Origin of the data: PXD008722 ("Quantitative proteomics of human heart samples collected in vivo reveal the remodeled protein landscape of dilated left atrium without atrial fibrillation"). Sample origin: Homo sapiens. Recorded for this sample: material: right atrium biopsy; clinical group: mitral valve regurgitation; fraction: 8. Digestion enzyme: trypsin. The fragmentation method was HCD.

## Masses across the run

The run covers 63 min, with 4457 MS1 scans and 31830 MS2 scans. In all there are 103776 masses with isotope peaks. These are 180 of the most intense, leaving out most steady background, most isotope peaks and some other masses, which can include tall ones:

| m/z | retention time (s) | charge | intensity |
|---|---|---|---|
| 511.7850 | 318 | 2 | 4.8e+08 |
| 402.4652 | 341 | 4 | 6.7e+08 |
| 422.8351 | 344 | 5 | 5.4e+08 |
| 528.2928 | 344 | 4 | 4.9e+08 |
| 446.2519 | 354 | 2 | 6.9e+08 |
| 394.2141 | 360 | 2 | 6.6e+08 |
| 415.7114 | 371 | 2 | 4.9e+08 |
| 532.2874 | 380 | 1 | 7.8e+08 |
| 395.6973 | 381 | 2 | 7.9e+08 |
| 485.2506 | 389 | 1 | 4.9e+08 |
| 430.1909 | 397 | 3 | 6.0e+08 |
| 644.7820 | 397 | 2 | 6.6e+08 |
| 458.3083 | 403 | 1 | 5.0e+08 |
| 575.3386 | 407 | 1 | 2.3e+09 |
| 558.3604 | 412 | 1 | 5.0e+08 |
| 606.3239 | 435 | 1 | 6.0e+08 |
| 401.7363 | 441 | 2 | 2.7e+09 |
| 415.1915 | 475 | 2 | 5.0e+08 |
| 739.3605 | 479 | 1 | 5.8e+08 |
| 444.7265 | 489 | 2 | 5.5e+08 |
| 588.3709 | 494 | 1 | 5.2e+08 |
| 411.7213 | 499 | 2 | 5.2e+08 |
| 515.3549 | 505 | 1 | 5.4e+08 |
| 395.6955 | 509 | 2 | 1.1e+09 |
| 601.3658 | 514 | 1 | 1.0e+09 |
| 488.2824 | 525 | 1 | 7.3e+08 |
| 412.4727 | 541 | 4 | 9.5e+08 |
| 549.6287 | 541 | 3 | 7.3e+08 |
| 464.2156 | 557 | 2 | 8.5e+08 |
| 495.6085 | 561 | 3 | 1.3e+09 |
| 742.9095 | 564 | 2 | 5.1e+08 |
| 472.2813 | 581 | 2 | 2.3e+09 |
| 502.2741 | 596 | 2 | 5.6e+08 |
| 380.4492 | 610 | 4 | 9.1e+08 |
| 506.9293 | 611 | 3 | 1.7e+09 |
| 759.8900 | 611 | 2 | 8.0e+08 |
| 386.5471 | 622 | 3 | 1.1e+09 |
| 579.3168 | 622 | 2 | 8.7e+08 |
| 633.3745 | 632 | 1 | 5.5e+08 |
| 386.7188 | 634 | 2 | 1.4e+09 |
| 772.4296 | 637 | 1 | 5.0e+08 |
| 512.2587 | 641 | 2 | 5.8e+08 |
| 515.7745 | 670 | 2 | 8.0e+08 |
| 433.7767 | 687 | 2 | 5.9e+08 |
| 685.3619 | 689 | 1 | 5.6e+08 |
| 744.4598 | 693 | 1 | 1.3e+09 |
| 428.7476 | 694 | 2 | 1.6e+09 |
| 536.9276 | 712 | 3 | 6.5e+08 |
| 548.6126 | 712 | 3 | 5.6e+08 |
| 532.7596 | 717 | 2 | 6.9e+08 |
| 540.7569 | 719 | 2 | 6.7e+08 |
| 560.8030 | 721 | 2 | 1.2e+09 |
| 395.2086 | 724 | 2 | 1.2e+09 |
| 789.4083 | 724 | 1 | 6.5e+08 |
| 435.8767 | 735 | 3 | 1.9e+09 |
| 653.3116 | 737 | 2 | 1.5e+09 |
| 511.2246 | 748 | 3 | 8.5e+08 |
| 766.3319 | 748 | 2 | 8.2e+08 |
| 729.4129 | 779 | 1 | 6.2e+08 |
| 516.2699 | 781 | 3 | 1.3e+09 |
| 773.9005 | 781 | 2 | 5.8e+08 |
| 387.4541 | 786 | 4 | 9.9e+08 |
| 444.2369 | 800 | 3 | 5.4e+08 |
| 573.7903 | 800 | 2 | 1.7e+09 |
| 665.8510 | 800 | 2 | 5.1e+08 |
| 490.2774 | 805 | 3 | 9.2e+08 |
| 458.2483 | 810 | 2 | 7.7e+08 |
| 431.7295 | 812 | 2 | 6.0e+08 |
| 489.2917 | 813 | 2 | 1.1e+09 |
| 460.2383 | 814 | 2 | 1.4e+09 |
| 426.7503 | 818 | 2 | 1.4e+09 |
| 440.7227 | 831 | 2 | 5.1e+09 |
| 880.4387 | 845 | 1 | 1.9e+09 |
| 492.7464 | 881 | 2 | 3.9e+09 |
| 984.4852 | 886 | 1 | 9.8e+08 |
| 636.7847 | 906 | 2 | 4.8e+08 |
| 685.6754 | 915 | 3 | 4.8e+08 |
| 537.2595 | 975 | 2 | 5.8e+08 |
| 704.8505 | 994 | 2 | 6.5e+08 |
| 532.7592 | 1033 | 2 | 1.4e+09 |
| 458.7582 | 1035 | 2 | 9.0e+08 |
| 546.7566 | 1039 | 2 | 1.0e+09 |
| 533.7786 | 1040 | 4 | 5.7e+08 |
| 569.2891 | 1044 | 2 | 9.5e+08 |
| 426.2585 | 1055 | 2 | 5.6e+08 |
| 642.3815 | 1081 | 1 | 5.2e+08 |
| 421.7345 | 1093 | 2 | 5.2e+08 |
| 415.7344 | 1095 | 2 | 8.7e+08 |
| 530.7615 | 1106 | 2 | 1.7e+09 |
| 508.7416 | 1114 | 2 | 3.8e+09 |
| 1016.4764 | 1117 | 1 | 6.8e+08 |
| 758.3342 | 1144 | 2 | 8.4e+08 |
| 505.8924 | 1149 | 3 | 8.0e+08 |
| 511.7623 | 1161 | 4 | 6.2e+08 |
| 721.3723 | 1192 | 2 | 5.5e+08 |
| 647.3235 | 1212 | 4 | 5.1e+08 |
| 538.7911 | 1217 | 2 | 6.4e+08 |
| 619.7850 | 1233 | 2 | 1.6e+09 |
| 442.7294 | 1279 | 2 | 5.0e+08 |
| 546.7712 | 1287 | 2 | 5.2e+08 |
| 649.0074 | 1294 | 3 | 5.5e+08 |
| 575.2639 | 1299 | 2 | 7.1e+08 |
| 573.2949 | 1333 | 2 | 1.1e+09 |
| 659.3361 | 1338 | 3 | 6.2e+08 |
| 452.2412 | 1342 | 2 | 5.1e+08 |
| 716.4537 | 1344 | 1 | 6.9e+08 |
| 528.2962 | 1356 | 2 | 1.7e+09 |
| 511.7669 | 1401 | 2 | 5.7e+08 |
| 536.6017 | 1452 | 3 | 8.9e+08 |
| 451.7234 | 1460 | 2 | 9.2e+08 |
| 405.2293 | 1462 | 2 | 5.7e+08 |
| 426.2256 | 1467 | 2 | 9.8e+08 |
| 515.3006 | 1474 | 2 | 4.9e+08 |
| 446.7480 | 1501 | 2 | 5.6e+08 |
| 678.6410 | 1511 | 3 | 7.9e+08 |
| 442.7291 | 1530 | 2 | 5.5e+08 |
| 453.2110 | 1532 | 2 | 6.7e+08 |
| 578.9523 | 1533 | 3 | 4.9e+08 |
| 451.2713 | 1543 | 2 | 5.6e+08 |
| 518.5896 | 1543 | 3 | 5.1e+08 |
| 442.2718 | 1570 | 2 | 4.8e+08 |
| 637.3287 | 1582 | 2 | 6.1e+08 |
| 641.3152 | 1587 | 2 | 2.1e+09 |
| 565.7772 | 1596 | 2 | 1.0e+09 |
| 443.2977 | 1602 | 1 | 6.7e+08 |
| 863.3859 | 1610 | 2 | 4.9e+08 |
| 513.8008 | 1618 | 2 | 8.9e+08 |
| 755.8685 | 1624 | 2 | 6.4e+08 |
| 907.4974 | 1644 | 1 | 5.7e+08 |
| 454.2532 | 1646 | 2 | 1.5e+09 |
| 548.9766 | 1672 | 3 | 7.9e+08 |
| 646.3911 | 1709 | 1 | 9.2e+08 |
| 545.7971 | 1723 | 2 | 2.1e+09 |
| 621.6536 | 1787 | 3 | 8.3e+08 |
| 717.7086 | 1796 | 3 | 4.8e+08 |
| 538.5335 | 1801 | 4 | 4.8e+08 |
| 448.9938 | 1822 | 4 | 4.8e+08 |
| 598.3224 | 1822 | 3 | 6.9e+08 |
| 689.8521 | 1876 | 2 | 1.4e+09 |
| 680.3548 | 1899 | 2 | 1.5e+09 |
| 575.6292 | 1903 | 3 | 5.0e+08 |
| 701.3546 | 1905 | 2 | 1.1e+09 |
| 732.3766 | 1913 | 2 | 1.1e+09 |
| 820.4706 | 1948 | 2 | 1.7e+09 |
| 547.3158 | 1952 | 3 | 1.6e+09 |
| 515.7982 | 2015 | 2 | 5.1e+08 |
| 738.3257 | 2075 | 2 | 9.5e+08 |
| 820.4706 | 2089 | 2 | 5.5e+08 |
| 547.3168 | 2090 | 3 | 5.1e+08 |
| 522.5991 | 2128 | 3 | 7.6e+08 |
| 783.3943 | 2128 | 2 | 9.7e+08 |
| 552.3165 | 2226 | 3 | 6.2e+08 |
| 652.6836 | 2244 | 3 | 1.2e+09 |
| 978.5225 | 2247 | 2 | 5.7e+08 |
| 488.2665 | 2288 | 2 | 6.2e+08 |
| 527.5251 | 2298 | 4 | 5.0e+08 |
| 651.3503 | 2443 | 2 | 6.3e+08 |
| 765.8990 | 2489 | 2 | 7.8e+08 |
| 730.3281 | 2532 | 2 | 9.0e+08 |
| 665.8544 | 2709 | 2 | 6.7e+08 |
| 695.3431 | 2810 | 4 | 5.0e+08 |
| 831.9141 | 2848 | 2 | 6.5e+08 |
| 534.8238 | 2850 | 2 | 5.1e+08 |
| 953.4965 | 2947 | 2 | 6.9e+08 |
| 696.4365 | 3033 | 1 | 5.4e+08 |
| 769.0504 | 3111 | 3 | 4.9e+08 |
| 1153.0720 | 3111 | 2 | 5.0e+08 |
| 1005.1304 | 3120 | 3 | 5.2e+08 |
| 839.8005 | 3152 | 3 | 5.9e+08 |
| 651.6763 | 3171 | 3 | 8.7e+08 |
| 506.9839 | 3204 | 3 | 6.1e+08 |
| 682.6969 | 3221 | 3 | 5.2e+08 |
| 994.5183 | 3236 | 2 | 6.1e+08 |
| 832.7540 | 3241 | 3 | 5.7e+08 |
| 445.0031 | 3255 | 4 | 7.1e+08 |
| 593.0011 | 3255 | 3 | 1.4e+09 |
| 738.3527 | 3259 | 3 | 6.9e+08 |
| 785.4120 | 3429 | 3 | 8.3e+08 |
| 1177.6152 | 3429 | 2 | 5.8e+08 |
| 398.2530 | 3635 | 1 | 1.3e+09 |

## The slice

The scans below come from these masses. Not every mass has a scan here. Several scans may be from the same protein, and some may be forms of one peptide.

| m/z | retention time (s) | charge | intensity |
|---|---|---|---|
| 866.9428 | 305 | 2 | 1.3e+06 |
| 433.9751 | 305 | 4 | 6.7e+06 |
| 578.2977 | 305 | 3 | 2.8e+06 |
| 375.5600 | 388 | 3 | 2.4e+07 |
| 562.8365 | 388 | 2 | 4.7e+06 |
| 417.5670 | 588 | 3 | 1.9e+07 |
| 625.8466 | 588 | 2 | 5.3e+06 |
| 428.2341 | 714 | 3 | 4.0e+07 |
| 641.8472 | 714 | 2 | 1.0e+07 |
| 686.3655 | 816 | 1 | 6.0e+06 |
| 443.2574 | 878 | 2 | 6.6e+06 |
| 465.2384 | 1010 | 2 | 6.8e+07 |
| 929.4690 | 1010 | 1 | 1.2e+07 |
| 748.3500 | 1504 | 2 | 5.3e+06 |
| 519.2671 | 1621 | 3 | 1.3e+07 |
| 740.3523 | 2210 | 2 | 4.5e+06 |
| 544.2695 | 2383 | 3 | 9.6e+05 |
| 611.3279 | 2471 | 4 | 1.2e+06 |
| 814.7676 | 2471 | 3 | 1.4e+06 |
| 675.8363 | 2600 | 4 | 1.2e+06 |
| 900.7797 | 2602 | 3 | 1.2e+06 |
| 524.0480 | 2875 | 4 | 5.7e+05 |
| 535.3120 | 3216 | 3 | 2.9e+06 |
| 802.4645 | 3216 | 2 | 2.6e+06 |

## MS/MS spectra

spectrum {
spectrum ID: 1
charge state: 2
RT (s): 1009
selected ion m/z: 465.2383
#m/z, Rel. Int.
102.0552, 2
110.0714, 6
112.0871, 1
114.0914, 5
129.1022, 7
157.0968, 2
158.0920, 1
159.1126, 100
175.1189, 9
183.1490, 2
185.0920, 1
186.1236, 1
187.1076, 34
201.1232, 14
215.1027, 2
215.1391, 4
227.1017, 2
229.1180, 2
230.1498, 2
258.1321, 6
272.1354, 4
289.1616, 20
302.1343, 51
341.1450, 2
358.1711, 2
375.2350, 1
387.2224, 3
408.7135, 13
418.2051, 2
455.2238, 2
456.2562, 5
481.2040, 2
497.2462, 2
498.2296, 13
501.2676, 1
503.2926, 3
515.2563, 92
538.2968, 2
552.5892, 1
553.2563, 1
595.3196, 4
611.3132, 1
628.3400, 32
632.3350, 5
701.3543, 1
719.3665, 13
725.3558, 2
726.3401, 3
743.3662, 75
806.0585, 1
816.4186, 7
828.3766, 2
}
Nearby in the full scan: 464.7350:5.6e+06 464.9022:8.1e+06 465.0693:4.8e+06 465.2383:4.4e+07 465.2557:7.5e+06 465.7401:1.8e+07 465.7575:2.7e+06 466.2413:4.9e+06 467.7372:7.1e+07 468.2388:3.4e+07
Possible sequences: {"SVDIPENR": "99%"}
From: Isoamyl acetate-hydrolyzing esterase 1 homolog (IAH1, Q2TAA2)
Assignments:
175.1189	y1
289.1616	y2
418.2051	y3
515.2563	y4
258.1321	y4++
628.3400	y5
743.3662	y6
187.1076	b2
302.1343	b3
158.0920	y1-NH3
272.1354	y2-NH3
497.2462	y4-H2O
498.2296	y4-NH3
611.3132	y5-NH3
725.3558	y6-H2O
726.3401	y6-NH3
159.1126	a2
201.1232	DI-CO internal
215.1027	VD internal
227.1017	PE internal
229.1180	DI internal
341.1450	PEN internal
102.0552	immonium E
112.0871	immonium R-NH3

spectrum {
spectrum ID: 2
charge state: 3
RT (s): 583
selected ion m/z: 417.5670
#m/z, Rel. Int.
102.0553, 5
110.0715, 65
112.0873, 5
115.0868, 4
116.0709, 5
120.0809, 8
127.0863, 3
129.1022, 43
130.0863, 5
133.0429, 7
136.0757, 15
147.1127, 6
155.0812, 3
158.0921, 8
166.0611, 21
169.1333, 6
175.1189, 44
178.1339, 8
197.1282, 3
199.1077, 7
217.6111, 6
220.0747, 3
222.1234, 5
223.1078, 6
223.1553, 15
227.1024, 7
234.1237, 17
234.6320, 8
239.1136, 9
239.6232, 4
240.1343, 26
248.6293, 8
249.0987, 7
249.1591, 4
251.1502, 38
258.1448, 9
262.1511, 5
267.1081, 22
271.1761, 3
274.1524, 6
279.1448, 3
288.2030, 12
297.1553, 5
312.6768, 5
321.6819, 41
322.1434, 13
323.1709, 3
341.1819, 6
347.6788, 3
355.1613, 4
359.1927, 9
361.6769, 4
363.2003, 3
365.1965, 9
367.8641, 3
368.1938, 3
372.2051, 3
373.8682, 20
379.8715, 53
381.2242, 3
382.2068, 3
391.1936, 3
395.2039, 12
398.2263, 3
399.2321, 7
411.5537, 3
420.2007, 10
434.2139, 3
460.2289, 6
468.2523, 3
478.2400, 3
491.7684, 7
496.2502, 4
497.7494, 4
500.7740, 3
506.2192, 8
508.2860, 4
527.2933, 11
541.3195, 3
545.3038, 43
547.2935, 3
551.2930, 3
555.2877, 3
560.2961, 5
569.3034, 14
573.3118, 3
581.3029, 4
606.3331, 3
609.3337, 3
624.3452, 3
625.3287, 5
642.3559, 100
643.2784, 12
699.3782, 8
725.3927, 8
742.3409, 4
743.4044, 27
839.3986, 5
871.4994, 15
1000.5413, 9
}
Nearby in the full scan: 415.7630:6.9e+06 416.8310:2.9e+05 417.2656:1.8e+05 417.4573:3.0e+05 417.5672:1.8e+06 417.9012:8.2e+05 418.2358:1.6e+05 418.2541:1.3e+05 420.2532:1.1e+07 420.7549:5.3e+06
Possible sequences: {"LHEKTPEQLR": "99%"}
From: Medium-chain acyl-CoA ligase ACSF2, mitochondrial (ACSF2, Q96CM8)
Assignments:
175.1189	y1
288.2030	y2
545.3038	y4
642.3559	y5
321.6819	y5++
743.4044	y6
372.2051	y6++
871.4994	y7
1000.5413	y8
500.7740	y8++
569.3034	y9++
379.8715	y9+++
251.1502	b2
508.2860	b4
609.3337	b5
158.0921	y1-NH3
271.1761	y2-NH3
399.2321	y3-NH3
527.2933	y4-H2O
624.3452	y5-H2O
625.3287	y5-NH3
312.6768	y5-H2O++
725.3927	y6-H2O
363.2003	y6-H2O++
491.7684	y8-H2O++
560.2961	y9-H2O++
223.1553	a2
199.1077	TP internal
227.1024	PE internal
239.1136	HE-CO internal
240.1343	EK-H2O internal
249.0987	HE-H2O internal
258.1448	EK internal
267.1081	HE internal
341.1819	EKT-H2O internal
355.1613	PEQ internal
359.1927	EKT internal
395.2039	HEK internal
496.2502	HEKT internal
102.0553	immonium E
110.0715	immonium H
112.0873	immonium R-NH3

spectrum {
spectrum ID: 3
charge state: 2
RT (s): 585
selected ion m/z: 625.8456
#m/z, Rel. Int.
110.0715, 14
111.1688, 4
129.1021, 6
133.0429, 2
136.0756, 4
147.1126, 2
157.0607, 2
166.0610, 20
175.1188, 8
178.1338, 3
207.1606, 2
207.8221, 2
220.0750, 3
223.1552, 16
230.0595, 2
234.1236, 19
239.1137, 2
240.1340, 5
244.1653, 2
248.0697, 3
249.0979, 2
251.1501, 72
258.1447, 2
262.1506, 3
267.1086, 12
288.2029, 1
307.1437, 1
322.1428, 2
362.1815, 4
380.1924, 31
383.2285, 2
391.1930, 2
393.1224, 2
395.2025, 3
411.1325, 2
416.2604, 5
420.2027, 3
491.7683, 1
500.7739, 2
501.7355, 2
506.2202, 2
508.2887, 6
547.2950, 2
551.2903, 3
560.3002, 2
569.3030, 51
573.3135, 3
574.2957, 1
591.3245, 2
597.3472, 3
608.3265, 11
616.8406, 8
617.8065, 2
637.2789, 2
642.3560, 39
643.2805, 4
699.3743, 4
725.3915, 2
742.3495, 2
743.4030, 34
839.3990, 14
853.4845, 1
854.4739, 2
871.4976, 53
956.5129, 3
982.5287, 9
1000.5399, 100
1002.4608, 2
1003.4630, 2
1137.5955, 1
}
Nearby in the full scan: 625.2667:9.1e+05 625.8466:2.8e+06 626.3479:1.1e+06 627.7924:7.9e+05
The same neutral mass as scan 2, at another charge and at about the same time. Recurring here: that scan's y1, y2, y5, y6, y7, y8, y8++ and y9++.
Possible sequences: {"LHEKTPEQLR": "99%"}
From: Medium-chain acyl-CoA ligase ACSF2, mitochondrial (ACSF2, Q96CM8)
Assignments:
175.1188	y1
288.2029	y2
416.2604	y3
642.3560	y5
743.4030	y6
871.4976	y7
1000.5399	y8
500.7739	y8++
1137.5955	y9
569.3030	y9++
251.1501	b2
380.1924	b3
508.2887	b4
725.3915	y6-H2O
853.4845	y7-H2O
854.4739	y7-NH3
982.5287	y8-H2O
491.7683	y8-H2O++
560.3002	y9-H2O++
362.1815	b3-H2O
591.3245	b5-H2O
223.1552	a2
616.8406	precursor-H2O++
239.1137	HE-CO internal
240.1340	EK-H2O internal
249.0979	HE-H2O internal
258.1447	EK internal
267.1086	HE internal
395.2025	HEK internal
110.0715	immonium H

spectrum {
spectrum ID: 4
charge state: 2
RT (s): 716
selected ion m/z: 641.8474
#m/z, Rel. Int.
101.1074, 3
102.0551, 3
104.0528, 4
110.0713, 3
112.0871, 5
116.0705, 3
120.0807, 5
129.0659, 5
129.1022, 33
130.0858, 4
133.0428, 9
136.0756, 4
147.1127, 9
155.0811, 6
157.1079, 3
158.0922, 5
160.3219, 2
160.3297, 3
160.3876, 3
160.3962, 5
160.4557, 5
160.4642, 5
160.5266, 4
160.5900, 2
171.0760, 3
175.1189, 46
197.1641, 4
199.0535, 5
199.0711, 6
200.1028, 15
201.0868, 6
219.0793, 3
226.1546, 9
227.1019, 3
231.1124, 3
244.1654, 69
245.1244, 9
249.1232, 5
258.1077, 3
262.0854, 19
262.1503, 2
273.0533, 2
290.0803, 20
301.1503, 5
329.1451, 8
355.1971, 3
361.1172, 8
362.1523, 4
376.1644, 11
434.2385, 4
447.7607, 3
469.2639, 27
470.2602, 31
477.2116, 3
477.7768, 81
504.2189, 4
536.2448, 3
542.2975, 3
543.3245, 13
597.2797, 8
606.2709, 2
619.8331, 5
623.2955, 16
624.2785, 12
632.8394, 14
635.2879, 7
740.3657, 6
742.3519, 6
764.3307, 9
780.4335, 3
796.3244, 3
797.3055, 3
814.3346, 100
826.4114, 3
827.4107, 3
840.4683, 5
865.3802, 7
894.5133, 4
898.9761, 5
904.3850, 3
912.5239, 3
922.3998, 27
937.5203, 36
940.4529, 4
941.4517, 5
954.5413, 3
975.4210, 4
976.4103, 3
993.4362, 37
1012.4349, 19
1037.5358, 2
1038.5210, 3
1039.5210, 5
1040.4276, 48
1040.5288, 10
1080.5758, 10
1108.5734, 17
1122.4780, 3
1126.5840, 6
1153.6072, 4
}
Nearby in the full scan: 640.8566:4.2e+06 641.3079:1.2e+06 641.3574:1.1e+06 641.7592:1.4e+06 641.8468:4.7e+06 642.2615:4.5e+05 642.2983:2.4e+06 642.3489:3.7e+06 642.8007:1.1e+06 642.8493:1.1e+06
Possible sequences: {"AGAEPGTRPSLAR": "99%"}
From: Myosin light chain kinase 3 (MYLK3, Q32MK0)
Assignments:
175.1189	y1
543.3245	y5
954.5413	y9
477.7768	y9++
542.2975	y10++
129.0659	b2
200.1028	b3
329.1451	b4
740.3657	b8
1037.5358	b11
1108.5734	b12
157.1079	y1-H2O
158.0922	y1-NH3
840.4683	y8-NH3
937.5203	y9-NH3
469.2639	y9-NH3++
301.1503	a4
1080.5758	a12
632.8394	precursor-H2O++
258.1077	GAE internal
102.0551	immonium E
112.0871	immonium R-NH3

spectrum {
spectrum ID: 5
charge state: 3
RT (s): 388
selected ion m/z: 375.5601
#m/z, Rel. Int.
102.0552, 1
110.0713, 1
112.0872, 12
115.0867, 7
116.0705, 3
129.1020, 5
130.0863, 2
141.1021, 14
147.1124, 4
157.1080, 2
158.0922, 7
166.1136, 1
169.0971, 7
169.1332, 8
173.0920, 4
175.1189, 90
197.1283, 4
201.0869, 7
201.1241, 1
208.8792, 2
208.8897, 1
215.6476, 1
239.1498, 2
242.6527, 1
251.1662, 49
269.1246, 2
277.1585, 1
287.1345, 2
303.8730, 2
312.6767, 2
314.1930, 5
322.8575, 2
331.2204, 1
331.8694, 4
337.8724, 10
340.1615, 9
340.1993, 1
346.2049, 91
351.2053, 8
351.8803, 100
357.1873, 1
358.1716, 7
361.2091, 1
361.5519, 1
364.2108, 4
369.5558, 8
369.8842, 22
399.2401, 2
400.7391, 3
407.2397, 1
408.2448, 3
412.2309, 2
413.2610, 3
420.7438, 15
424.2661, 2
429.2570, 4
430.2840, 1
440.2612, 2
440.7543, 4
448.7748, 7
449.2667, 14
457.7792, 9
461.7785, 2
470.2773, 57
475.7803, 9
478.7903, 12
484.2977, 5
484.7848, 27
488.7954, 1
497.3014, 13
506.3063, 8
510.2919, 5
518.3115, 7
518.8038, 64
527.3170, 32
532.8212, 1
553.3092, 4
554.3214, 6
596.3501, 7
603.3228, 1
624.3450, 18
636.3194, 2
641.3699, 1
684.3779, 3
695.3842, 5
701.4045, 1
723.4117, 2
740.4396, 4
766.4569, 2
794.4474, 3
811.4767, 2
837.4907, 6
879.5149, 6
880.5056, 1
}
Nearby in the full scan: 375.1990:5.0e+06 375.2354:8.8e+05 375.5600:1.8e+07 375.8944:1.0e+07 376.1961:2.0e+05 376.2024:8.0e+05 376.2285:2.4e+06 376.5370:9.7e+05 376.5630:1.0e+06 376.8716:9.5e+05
Possible sequences: {"APVRAEAVRR": "99%"}
From: Myosin light chain kinase 3 (MYLK3, Q32MK0)
Assignments:
175.1189	y1
331.2204	y2
166.1136	y2++
430.2840	y3
215.6476	y3++
251.1662	y4++
701.4045	y6
351.2053	y6++
429.2570	y7++
478.7903	y8++
527.3170	y9++
351.8803	y9+++
169.0971	b2
424.2661	b4
624.3450	b6
312.6767	b6++
695.3842	b7
794.4474	b8
475.7803	b9++
157.1080	y1-H2O
158.0922	y1-NH3
314.1930	y2-NH3
413.2610	y3-NH3
484.2977	y4-NH3
242.6527	y4-NH3++
684.3779	y6-NH3
420.7438	y7-NH3++
470.2773	y8-NH3++
518.3115	y9-H2O++
518.8038	y9-NH3++
407.2397	b4-NH3
239.1498	b5-H2O++
141.1021	a2
596.3501	a6
766.4569	a8
369.5558	precursor-H2O+++
369.8842	precursor-NH3+++
169.1332	PV-CO internal
173.0920	AE-CO internal
197.1283	PV internal
201.0869	AE internal
357.1873	RAE internal
553.3092	PVRAE internal
102.0552	immonium E
112.0872	immonium R-NH3

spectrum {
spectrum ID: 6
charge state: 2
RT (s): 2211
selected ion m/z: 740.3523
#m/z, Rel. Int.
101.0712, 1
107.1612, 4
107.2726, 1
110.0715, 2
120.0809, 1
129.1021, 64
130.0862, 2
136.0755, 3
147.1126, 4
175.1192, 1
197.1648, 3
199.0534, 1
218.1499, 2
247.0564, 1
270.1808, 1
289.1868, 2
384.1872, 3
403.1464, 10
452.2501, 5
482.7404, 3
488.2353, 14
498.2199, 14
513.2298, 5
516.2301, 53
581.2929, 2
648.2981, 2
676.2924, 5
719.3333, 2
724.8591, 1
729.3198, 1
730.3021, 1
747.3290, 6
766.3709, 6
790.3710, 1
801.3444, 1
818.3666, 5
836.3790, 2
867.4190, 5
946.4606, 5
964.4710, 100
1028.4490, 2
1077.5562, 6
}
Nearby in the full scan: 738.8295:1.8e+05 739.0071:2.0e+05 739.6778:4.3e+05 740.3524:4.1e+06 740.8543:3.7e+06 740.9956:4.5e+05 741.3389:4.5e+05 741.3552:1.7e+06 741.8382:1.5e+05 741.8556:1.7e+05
Possible sequences: {"C[Pyro-carbamidomethyl]MKIPTGQEYAAK": "70%"}
From: Calcium/calmodulin-dependent protein kinase type II subunit delta (CAMK2D, Q13557), if the peptide is right
Assignments:
147.1126	y1
218.1499	y2
289.1868	y3
452.2501	y4
581.2929	y5
766.3709	y7
867.4190	y8
964.4710	y9
482.7404	y9++
1077.5562	y10
403.1464	b3
516.2301	b4
1028.4490	b9
129.1021	y1-H2O
130.0862	y1-NH3
946.4606	y9-H2O
498.2199	b4-H2O
247.0564	a2
488.2353	a4
384.1872	PTGQ internal
513.2298	PTGQE internal
676.2924	PTGQEY internal
101.0712	immonium Q
136.0755	immonium Y

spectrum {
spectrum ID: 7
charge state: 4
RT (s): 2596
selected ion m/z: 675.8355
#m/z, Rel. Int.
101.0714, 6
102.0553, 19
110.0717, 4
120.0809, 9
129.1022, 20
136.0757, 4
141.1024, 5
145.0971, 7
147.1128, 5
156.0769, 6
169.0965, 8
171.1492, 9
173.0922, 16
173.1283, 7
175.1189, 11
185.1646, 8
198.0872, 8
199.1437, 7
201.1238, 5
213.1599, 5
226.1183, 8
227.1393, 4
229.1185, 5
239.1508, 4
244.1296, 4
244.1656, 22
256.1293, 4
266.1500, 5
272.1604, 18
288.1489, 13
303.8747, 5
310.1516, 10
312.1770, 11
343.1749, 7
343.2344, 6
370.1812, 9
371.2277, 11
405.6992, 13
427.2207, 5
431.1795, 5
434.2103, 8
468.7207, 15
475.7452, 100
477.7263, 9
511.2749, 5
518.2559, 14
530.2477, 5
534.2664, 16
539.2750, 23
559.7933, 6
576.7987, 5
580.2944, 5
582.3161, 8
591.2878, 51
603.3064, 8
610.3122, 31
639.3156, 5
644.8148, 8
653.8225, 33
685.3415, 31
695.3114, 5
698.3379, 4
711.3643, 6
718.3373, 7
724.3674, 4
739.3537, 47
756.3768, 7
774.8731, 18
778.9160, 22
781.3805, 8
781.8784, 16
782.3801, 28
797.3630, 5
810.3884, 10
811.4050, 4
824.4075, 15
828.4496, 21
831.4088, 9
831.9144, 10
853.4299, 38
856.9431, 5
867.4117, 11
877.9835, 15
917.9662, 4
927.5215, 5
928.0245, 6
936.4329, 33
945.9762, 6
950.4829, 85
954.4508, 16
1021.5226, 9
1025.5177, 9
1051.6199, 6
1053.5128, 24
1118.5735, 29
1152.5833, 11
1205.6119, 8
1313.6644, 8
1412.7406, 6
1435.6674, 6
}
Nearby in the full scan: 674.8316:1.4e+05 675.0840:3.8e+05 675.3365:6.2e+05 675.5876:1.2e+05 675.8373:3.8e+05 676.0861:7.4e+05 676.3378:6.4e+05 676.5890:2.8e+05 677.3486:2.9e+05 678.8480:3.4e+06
Possible sequences: {"RMPPGAEAGSVVLDDSPAPPAPFEHR": "99%"}
From: Myosin light chain kinase 3 (MYLK3, Q32MK0)
Assignments:
175.1189	y1
312.1770	y2
685.3415	y5
343.1749	y5++
229.1185	y5+++
756.3768	y6
853.4299	y7
427.2207	y7++
950.4829	y8
475.7452	y8++
1021.5226	y9
1118.5735	y10
559.7933	y10++
1205.6119	y11
603.3064	y11++
1435.6674	y13
718.3373	y13++
774.8731	y14++
824.4075	y15++
945.9762	y18++
288.1489	b2
539.2750	b5
610.3122	b6
739.3537	b7
370.1812	b7++
810.3884	b8
405.6992	b8++
867.4117	b9
434.2103	b9++
954.4508	b10
477.7263	b10++
1053.5128	b11
1152.5833	b12
576.7987	b12++
936.4329	b10-H2O
468.7207	b10-H2O++
518.2559	b11-H2O++
831.4088	b17-H2O++
582.3161	a6
711.3643	a7
1025.5177	a11
141.1024	PA-CO internal
169.0965	PA internal
171.1492	VV-CO internal
185.1646	VL-CO internal
199.1437	VV internal
213.1599	VL internal
226.1183	PGA internal
244.1296	GSV internal
256.1293	SPA internal
266.1500	PAP internal
431.1795	LDDS internal
639.3156	PPAPFE internal
102.0553	immonium E
110.0717	immonium H
120.0809	immonium F
831.9144	b17-H2O++ 13C

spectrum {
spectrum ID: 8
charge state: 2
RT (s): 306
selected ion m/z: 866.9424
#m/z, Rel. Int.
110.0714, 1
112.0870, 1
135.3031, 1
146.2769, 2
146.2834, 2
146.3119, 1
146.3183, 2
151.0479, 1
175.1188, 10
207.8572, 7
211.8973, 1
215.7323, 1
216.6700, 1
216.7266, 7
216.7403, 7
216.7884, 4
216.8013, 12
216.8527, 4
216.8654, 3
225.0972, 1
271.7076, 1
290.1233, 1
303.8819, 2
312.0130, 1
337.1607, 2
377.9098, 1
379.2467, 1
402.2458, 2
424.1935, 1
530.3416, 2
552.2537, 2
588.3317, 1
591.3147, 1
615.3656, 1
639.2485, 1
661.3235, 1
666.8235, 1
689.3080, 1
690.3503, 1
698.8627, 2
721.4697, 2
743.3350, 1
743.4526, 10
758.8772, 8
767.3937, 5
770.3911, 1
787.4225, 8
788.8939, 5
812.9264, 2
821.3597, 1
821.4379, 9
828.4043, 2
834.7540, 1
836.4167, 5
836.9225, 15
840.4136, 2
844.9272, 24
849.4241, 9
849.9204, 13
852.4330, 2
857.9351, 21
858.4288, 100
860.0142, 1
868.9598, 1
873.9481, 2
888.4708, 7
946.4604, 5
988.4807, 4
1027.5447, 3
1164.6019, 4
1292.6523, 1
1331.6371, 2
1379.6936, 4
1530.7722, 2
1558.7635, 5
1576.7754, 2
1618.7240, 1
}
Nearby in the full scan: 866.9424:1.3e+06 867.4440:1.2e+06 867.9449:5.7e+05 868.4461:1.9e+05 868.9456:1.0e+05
Possible sequences: {"AQHSQHRTPC[Carbamidomethyl]KGGIR": "99%"}
From: Glutamate dehydrogenase 1, mitochondrial (GLUD1, P00367) (or a close relative)
Assignments:
175.1188	y1
402.2458	y4
530.3416	y5
787.4225	y7
888.4708	y8
591.3147	y10++
698.8627	y12++
767.3937	y13++
337.1607	b3
424.1935	b4
552.2537	b5
689.3080	b6
946.4604	b8
1331.6371	b11
1558.7635	b14
770.3911	y7-NH3
1027.5447	y9-NH3
1164.6019	y10-NH3
1292.6523	y11-NH3
1379.6936	y12-NH3
690.3503	y12-NH3++
758.8772	y13-NH3++
1530.7722	a14
857.9351	precursor-H2O++
858.4288	precursor-NH3++
225.0972	HS internal
110.0714	immonium H
112.0870	immonium R-NH3

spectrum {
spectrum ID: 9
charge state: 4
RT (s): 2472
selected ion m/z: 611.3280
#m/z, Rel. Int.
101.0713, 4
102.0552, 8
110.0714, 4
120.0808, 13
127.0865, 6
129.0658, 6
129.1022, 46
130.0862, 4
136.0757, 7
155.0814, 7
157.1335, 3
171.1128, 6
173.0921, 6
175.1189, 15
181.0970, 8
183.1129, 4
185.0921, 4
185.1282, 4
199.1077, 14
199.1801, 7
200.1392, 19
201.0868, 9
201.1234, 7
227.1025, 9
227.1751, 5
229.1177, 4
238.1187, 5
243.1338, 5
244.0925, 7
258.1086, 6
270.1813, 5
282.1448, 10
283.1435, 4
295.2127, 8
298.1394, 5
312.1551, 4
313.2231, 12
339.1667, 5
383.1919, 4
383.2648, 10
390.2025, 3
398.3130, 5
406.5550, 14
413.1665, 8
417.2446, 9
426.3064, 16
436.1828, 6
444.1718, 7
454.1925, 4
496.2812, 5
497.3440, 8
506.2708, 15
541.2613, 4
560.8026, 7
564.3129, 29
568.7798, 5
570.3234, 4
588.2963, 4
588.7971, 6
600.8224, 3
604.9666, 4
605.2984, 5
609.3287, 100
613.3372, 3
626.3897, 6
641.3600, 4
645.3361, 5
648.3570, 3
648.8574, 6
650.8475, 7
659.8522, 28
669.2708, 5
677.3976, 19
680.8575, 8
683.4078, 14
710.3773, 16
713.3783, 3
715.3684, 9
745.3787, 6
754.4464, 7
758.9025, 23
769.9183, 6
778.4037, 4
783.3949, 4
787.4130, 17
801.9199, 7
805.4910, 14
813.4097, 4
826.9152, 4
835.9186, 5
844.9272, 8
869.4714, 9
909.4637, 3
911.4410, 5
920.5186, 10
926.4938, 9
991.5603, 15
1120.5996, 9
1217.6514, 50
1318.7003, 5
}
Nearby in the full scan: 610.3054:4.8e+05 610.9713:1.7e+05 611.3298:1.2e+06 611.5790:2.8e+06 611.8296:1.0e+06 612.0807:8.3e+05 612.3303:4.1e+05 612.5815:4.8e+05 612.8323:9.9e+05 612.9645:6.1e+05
Possible sequences: {"AKIIAEGAN[Deamidated]GPTTPEADKIFLER": "99%"}
From: Glutamate dehydrogenase 1, mitochondrial (GLUD1, P00367) (or a close relative)
Assignments:
175.1189	y1
417.2446	y3
564.3129	y4
677.3976	y5
805.4910	y6
920.5186	y7
991.5603	y8
496.2812	y8++
1120.5996	y9
560.8026	y9++
1217.6514	y10
609.3287	y10++
406.5550	y10+++
1318.7003	y11
659.8522	y11++
710.3773	y12++
758.9025	y13++
506.2708	y13+++
787.4130	y14++
844.9272	y15++
200.1392	b2
313.2231	b3
426.3064	b4
497.3440	b5
626.3897	b6
683.4078	b7
754.4464	b8
869.4714	b9
926.4938	b10
650.8475	y11-H2O++
778.4037	y14-H2O++
835.9186	y15-H2O++
183.1129	b2-NH3
295.2127	b3-H2O
909.4637	b10-NH3
398.3130	a4
101.0713	GA-CO internal
127.0865	GP-CO internal
129.0658	GA internal
155.0814	GP internal
157.1335	IA-CO internal
171.1128	PT-CO internal
173.0921	AE-CO internal
181.0970	PT-H2O internal
185.1282	IA internal
199.1077	PT internal
199.1801	II-CO internal
201.0868	AE internal
227.1025	PE internal
227.1751	II internal
243.1338	LE internal
244.0925	GAN[Deamidated] internal
258.1086	AEG internal
298.1394	PEA internal
390.2025	FLE internal
413.1665	PEAD internal
541.2613	PEADK internal
102.0552	immonium E
120.0808	immonium F

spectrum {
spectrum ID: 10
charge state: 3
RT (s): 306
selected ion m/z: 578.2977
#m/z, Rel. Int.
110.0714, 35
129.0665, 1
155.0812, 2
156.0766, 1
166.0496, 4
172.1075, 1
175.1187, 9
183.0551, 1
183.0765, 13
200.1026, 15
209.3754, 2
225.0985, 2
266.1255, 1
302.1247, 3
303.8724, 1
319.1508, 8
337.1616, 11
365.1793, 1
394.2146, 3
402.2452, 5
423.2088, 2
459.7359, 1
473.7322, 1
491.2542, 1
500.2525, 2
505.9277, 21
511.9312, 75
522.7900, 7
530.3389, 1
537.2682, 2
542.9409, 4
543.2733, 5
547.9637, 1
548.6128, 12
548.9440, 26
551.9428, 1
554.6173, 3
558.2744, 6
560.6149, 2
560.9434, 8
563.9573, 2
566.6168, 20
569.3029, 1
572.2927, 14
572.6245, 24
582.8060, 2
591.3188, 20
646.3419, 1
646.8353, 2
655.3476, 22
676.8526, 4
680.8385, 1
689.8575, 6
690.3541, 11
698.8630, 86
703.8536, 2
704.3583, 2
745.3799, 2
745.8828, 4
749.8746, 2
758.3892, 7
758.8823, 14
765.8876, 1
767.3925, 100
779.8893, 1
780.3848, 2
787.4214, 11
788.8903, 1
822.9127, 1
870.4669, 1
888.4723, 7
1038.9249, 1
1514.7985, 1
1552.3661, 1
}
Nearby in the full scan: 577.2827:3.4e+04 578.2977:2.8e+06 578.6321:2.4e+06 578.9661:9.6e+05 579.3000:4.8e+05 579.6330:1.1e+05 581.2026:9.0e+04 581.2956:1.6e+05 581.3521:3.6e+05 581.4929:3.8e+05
The same neutral mass as scan 8, in a different charge state and at about the same time. Shared peaks include that scan's y1, y4, y5, y7, y8, y10++, y12++ and y13++.
Possible sequences: {"AQHSQHRTPC[Carbamidomethyl]KGGIR": "99%"}
From: Glutamate dehydrogenase 1, mitochondrial (GLUD1, P00367) (or a close relative)
Assignments:
175.1187	y1
402.2452	y4
530.3389	y5
787.4214	y7
394.2146	y7++
888.4723	y8
522.7900	y9++
591.3188	y10++
655.3476	y11++
698.8630	y12++
767.3925	y13++
511.9312	y13+++
554.6173	y14+++
200.1026	b2
337.1616	b3
423.2088	b7++
473.7322	b8++
779.8893	b14++
870.4669	y8-H2O
582.8060	y10-NH3++
646.3419	y11-H2O++
646.8353	y11-NH3++
689.8575	y12-H2O++
690.3541	y12-NH3++
758.3892	y13-H2O++
758.8823	y13-NH3++
822.9127	y14-NH3++
183.0765	b2-NH3
319.1508	b3-H2O
172.1075	a2
572.2927	precursor-H2O+++
572.6245	precursor-NH3+++
225.0985	HS internal
266.1255	QH internal
110.0714	immonium H
780.3848	b14++ 13C

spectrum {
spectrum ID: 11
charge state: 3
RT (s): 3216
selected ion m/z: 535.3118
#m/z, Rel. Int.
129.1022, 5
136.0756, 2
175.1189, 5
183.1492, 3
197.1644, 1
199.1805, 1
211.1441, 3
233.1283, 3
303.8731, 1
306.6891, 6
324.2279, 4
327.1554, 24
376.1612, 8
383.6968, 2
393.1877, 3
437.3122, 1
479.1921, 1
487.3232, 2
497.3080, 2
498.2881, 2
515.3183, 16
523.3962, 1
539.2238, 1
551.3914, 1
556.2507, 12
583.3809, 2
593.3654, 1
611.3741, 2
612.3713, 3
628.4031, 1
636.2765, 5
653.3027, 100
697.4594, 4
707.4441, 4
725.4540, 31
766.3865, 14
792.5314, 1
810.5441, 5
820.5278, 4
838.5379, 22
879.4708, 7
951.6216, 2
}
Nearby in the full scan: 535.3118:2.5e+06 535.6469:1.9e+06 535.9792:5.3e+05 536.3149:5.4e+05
Possible sequences: {"KVSSLPLLLPYW[Dioxidation]R": "90%"}
From: Isoamyl acetate-hydrolyzing esterase 1 homolog (IAH1, Q2TAA2)
Assignments:
175.1189	y1
393.1877	y2
556.2507	y3
653.3027	y4
327.1554	y4++
766.3865	y5
383.6968	y5++
879.4708	y6
515.3183	b5
612.3713	b6
306.6891	b6++
725.4540	b7
838.5379	b8
951.6216	b9
376.1612	y2-NH3
539.2238	y3-NH3
636.2765	y4-NH3
211.1441	b2-NH3
497.3080	b5-H2O
498.2881	b5-NH3
707.4441	b7-H2O
820.5278	b8-H2O
487.3232	a5
697.4594	a7
810.5441	a8
324.2279	LPL internal
437.3122	LPLL internal
479.1921	PYW[Dioxidation] internal
136.0756	immonium Y

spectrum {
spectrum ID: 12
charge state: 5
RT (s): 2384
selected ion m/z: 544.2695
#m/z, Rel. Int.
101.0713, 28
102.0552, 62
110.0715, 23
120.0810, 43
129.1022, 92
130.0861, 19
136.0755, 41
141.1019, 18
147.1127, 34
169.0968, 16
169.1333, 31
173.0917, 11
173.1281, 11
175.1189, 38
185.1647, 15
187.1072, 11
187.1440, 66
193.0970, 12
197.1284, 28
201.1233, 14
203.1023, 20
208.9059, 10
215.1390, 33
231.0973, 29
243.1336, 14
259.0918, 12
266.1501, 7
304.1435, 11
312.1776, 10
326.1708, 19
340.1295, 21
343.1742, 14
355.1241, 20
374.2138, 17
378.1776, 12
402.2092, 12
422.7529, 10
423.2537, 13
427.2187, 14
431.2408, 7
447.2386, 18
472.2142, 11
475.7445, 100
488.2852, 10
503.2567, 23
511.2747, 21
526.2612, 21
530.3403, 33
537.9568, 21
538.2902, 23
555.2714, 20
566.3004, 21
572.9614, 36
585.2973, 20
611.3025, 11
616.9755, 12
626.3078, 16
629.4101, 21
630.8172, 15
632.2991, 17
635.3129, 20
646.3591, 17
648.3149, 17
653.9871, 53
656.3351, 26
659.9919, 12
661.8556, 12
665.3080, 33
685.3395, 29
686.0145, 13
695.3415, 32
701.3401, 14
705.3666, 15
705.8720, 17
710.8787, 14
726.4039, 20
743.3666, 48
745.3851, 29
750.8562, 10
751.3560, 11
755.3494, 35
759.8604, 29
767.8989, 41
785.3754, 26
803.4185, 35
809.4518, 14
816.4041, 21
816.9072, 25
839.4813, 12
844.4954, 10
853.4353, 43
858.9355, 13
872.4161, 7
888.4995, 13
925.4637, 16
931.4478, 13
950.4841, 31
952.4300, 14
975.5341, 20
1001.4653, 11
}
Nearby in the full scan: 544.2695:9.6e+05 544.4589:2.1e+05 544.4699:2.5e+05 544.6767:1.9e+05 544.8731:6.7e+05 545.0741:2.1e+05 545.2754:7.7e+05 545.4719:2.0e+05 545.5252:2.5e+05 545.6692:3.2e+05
Possible sequences: {"RM[Oxidation]PPGAEAGSVVLDDSPAPPAPFEHR as its M+1 isotope": "85%"}
From: Myosin light chain kinase 3 (MYLK3, Q32MK0)
Assignments:
175.1189	y1
312.1776	y2
685.3395	y5
343.1742	y5++
853.4353	y7
427.2187	y7++
950.4841	y8
475.7445	y8++
304.1435	b2
555.2714	b5
626.3078	b6
755.3494	b7
378.1776	b7++
952.4300	b10-H2O
266.1501	PAP internal
102.0552	immonium E
110.0715	immonium H
120.0810	immonium F

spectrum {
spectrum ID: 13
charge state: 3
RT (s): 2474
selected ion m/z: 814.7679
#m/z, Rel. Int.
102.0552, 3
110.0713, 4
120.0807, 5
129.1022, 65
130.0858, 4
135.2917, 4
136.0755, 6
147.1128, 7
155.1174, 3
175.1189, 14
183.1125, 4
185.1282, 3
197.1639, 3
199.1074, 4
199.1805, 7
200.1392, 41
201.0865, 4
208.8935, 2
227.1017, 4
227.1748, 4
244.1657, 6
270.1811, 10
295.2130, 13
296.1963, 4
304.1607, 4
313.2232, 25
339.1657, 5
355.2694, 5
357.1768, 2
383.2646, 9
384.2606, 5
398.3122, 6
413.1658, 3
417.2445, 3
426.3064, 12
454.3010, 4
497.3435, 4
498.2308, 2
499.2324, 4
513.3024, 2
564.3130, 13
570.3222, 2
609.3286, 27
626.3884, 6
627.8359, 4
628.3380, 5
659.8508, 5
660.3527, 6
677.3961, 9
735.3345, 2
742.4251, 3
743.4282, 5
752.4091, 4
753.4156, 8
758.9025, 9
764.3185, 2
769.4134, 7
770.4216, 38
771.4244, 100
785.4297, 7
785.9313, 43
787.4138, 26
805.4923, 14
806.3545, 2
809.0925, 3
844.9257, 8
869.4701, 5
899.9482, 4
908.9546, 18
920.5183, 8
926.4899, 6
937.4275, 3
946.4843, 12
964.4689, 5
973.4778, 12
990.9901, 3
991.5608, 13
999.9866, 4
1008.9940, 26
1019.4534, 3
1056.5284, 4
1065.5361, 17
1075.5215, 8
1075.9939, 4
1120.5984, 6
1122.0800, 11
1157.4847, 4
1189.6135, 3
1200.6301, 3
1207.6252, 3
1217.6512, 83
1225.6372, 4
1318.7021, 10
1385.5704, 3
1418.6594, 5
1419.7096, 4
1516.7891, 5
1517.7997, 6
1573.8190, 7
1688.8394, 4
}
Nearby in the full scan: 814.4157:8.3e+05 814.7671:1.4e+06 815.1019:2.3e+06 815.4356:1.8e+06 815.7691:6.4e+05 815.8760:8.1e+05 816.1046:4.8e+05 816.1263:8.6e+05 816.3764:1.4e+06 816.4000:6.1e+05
Same neutral mass as scan 9, in a different charge state and at about the same time. Recurring here: that scan's y9, y10, y10++, y11, y11++, y13++, y14++ and y15++.
Possible sequences: {"AKIIAEGAN[Deamidated]GPTTPEADKIFLER": "99%"}
From: Glutamate dehydrogenase 1, mitochondrial (GLUD1, P00367) (or a close relative)
Assignments:
175.1189	y1
304.1607	y2
417.2445	y3
564.3130	y4
677.3961	y5
805.4923	y6
920.5183	y7
991.5608	y8
1120.5984	y9
1217.6512	y10
609.3286	y10++
1318.7021	y11
659.8508	y11++
1516.7891	y13
758.9025	y13++
1573.8190	y14
787.4138	y14++
1688.8394	y15
844.9257	y15++
908.9546	y17++
973.4778	y18++
1008.9940	y19++
1065.5361	y20++
1122.0800	y21++
200.1392	b2
313.2232	b3
426.3064	b4
497.3435	b5
626.3884	b6
869.4701	b9
926.4899	b10
1225.6372	b13
1200.6301	y10-NH3
899.9482	y17-H2O++
964.4689	y18-H2O++
999.9866	y19-H2O++
1056.5284	y20-H2O++
183.1125	b2-NH3
295.2130	b3-H2O
296.1963	b3-NH3
1207.6252	b13-H2O
398.3122	a4
809.0925	precursor-NH3+++
185.1282	IA internal
199.1074	PT internal
199.1805	II-CO internal
201.0865	AE internal
227.1017	PE internal
227.1748	II internal
355.2694	KII internal
357.1768	GPTT internal
413.1658	PEAD internal
102.0552	immonium E
120.0807	immonium F
660.3527	y11++ 13C
1517.7997	y13 13C

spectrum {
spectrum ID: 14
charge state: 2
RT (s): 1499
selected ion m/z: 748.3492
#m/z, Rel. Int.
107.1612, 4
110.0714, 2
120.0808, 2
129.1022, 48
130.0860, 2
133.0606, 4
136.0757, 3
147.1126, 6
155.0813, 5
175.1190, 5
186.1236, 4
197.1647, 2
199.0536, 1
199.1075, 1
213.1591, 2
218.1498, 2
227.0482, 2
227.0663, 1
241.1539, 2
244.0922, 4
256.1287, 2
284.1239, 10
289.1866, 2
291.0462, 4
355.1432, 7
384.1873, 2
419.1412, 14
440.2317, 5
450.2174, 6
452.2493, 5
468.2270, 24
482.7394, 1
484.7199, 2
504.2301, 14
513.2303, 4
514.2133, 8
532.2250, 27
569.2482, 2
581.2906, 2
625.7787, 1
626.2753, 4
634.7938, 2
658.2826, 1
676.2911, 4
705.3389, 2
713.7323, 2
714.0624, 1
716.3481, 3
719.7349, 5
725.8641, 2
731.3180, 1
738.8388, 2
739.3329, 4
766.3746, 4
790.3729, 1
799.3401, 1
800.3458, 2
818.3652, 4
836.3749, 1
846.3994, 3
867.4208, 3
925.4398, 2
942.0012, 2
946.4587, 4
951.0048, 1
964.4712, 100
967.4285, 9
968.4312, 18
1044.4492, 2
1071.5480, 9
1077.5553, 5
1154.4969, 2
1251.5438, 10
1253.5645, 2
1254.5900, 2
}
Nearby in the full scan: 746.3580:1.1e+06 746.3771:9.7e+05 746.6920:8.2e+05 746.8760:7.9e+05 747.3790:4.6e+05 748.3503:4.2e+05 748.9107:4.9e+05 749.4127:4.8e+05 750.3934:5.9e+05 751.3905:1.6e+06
Possible sequences: {"C[Pyro-carbamidomethyl]M[Oxidation]KIPTGQEYAAK": "90%"}
From: Calcium/calmodulin-dependent protein kinase type II subunit delta (CAMK2D, Q13557)
Assignments:
147.1126	y1
218.1498	y2
289.1866	y3
452.2493	y4
581.2906	y5
766.3746	y7
867.4208	y8
964.4712	y9
482.7394	y9++
1077.5553	y10
291.0462	b2
419.1412	b3
532.2250	b4
1044.4492	b9
129.1022	y1-H2O
130.0860	y1-NH3
946.4587	y9-H2O
227.0482	b2-CH4SO
355.1432	b3-CH4SO
468.2270	b4-CH4SO
514.2133	b4-H2O
504.2301	a4
716.3481	precursor-CH4SO++
199.1075	PT internal
256.1287	PTG internal
384.1873	PTGQ internal
513.2303	PTGQE internal
676.2911	PTGQEY internal
136.0757	immonium Y

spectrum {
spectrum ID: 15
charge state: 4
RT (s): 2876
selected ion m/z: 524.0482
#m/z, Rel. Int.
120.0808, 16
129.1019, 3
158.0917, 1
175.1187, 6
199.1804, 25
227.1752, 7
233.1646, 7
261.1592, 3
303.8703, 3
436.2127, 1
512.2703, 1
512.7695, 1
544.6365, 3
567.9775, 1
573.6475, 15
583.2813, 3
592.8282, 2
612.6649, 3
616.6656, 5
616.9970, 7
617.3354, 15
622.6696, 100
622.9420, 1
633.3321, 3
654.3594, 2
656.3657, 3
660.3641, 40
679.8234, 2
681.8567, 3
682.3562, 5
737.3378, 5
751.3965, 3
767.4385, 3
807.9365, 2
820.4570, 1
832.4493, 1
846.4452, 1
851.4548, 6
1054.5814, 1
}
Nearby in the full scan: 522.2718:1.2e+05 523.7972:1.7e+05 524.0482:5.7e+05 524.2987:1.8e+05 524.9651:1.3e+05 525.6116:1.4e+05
Possible sequences: {"ILFSIREPIANRVFSSSR as its M+1 isotope": "99%"}
From: NAD kinase 2, mitochondrial (NADK2, Q4G0N4)
Assignments:
175.1187	y1
436.2127	y4
583.2813	y5
682.3562	y6
512.2703	y9++
617.3354	y11++
681.8567	y12++
544.6365	y14+++
573.6475	y15+++
622.6696	y16+++
660.3641	y17+++
227.1752	b2
158.0917	y1-NH3
751.3965	y13-NH3++
807.9365	y14-NH3++
851.4548	y15-NH3++
199.1804	a2
233.1646	LF-CO internal
261.1592	LF internal
120.0808	immonium F
512.7695	y9++ 13C

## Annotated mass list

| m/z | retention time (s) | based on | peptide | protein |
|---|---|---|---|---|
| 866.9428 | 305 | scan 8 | AQHSQHRTPC[Carbamidomethyl]KGGIR | GLUD1 (or a close relative) |
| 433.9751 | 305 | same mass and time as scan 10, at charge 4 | AQHSQHRTPC[Carbamidomethyl]KGGIR | GLUD1 (or a close relative) |
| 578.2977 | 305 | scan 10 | AQHSQHRTPC[Carbamidomethyl]KGGIR | GLUD1 (or a close relative) |
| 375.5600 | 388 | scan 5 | APVRAEAVRR | MYLK3 |
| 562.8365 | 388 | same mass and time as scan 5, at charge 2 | APVRAEAVRR | MYLK3 |
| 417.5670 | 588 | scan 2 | LHEKTPEQLR | ACSF2 |
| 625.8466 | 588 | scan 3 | LHEKTPEQLR | ACSF2 |
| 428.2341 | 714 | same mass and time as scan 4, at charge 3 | AGAEPGTRPSLAR | MYLK3 |
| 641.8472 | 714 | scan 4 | AGAEPGTRPSLAR | MYLK3 |
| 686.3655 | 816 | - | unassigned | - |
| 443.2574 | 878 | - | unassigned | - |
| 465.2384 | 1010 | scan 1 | SVDIPENR | IAH1 |
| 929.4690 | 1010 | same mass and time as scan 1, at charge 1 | SVDIPENR | IAH1 |
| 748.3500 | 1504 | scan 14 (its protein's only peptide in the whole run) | C[Pyro-carbamidomethyl]M[Oxidation]KIPTGQEYAAK | CAMK2D (rests on one peptide) |
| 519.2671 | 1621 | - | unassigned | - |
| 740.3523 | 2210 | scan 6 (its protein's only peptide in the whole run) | C[Pyro-carbamidomethyl]MKIPTGQEYAAK (uncertain) | CAMK2D, if the peptide is right (rests on one peptide) |
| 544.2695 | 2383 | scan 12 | RM[Oxidation]PPGAEAGSVVLDDSPAPPAPFEHR as its M+1 isotope | MYLK3 |
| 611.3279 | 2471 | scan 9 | AKIIAEGAN[Deamidated]GPTTPEADKIFLER | GLUD1 (or a close relative) |
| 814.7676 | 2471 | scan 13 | AKIIAEGAN[Deamidated]GPTTPEADKIFLER | GLUD1 (or a close relative) |
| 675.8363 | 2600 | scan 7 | RMPPGAEAGSVVLDDSPAPPAPFEHR | MYLK3 |
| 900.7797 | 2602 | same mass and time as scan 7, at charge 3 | RMPPGAEAGSVVLDDSPAPPAPFEHR | MYLK3 |
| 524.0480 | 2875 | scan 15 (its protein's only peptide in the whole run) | ILFSIREPIANRVFSSSR as its M+1 isotope | NADK2 (rests on one peptide) |
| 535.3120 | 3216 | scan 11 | KVSSLPLLLPYW[Dioxidation]R | IAH1 |
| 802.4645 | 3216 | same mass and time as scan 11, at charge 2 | KVSSLPLLLPYW[Dioxidation]R | IAH1 |

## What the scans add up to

- Scans 1 and 11: 2 peptides of Isoamyl acetate-hydrolyzing esterase 1 homolog (IAH1, Q2TAA2). These scans cover residues 120-127 and 219-231 of its 248 residues.
- Scans 4, 5, 7 and 12: 3 peptides of Myosin light chain kinase 3 (MYLK3, Q32MK0). These scans cover residues 420-432 and 466-500 of its 819 residues.
- Scans 8, 9, 10 and 13: 2 peptides of Glutamate dehydrogenase 1, mitochondrial (GLUD1, P00367). These scans cover residues 137-151 and 398-420 of its 558 residues. Each could also come from a close relative.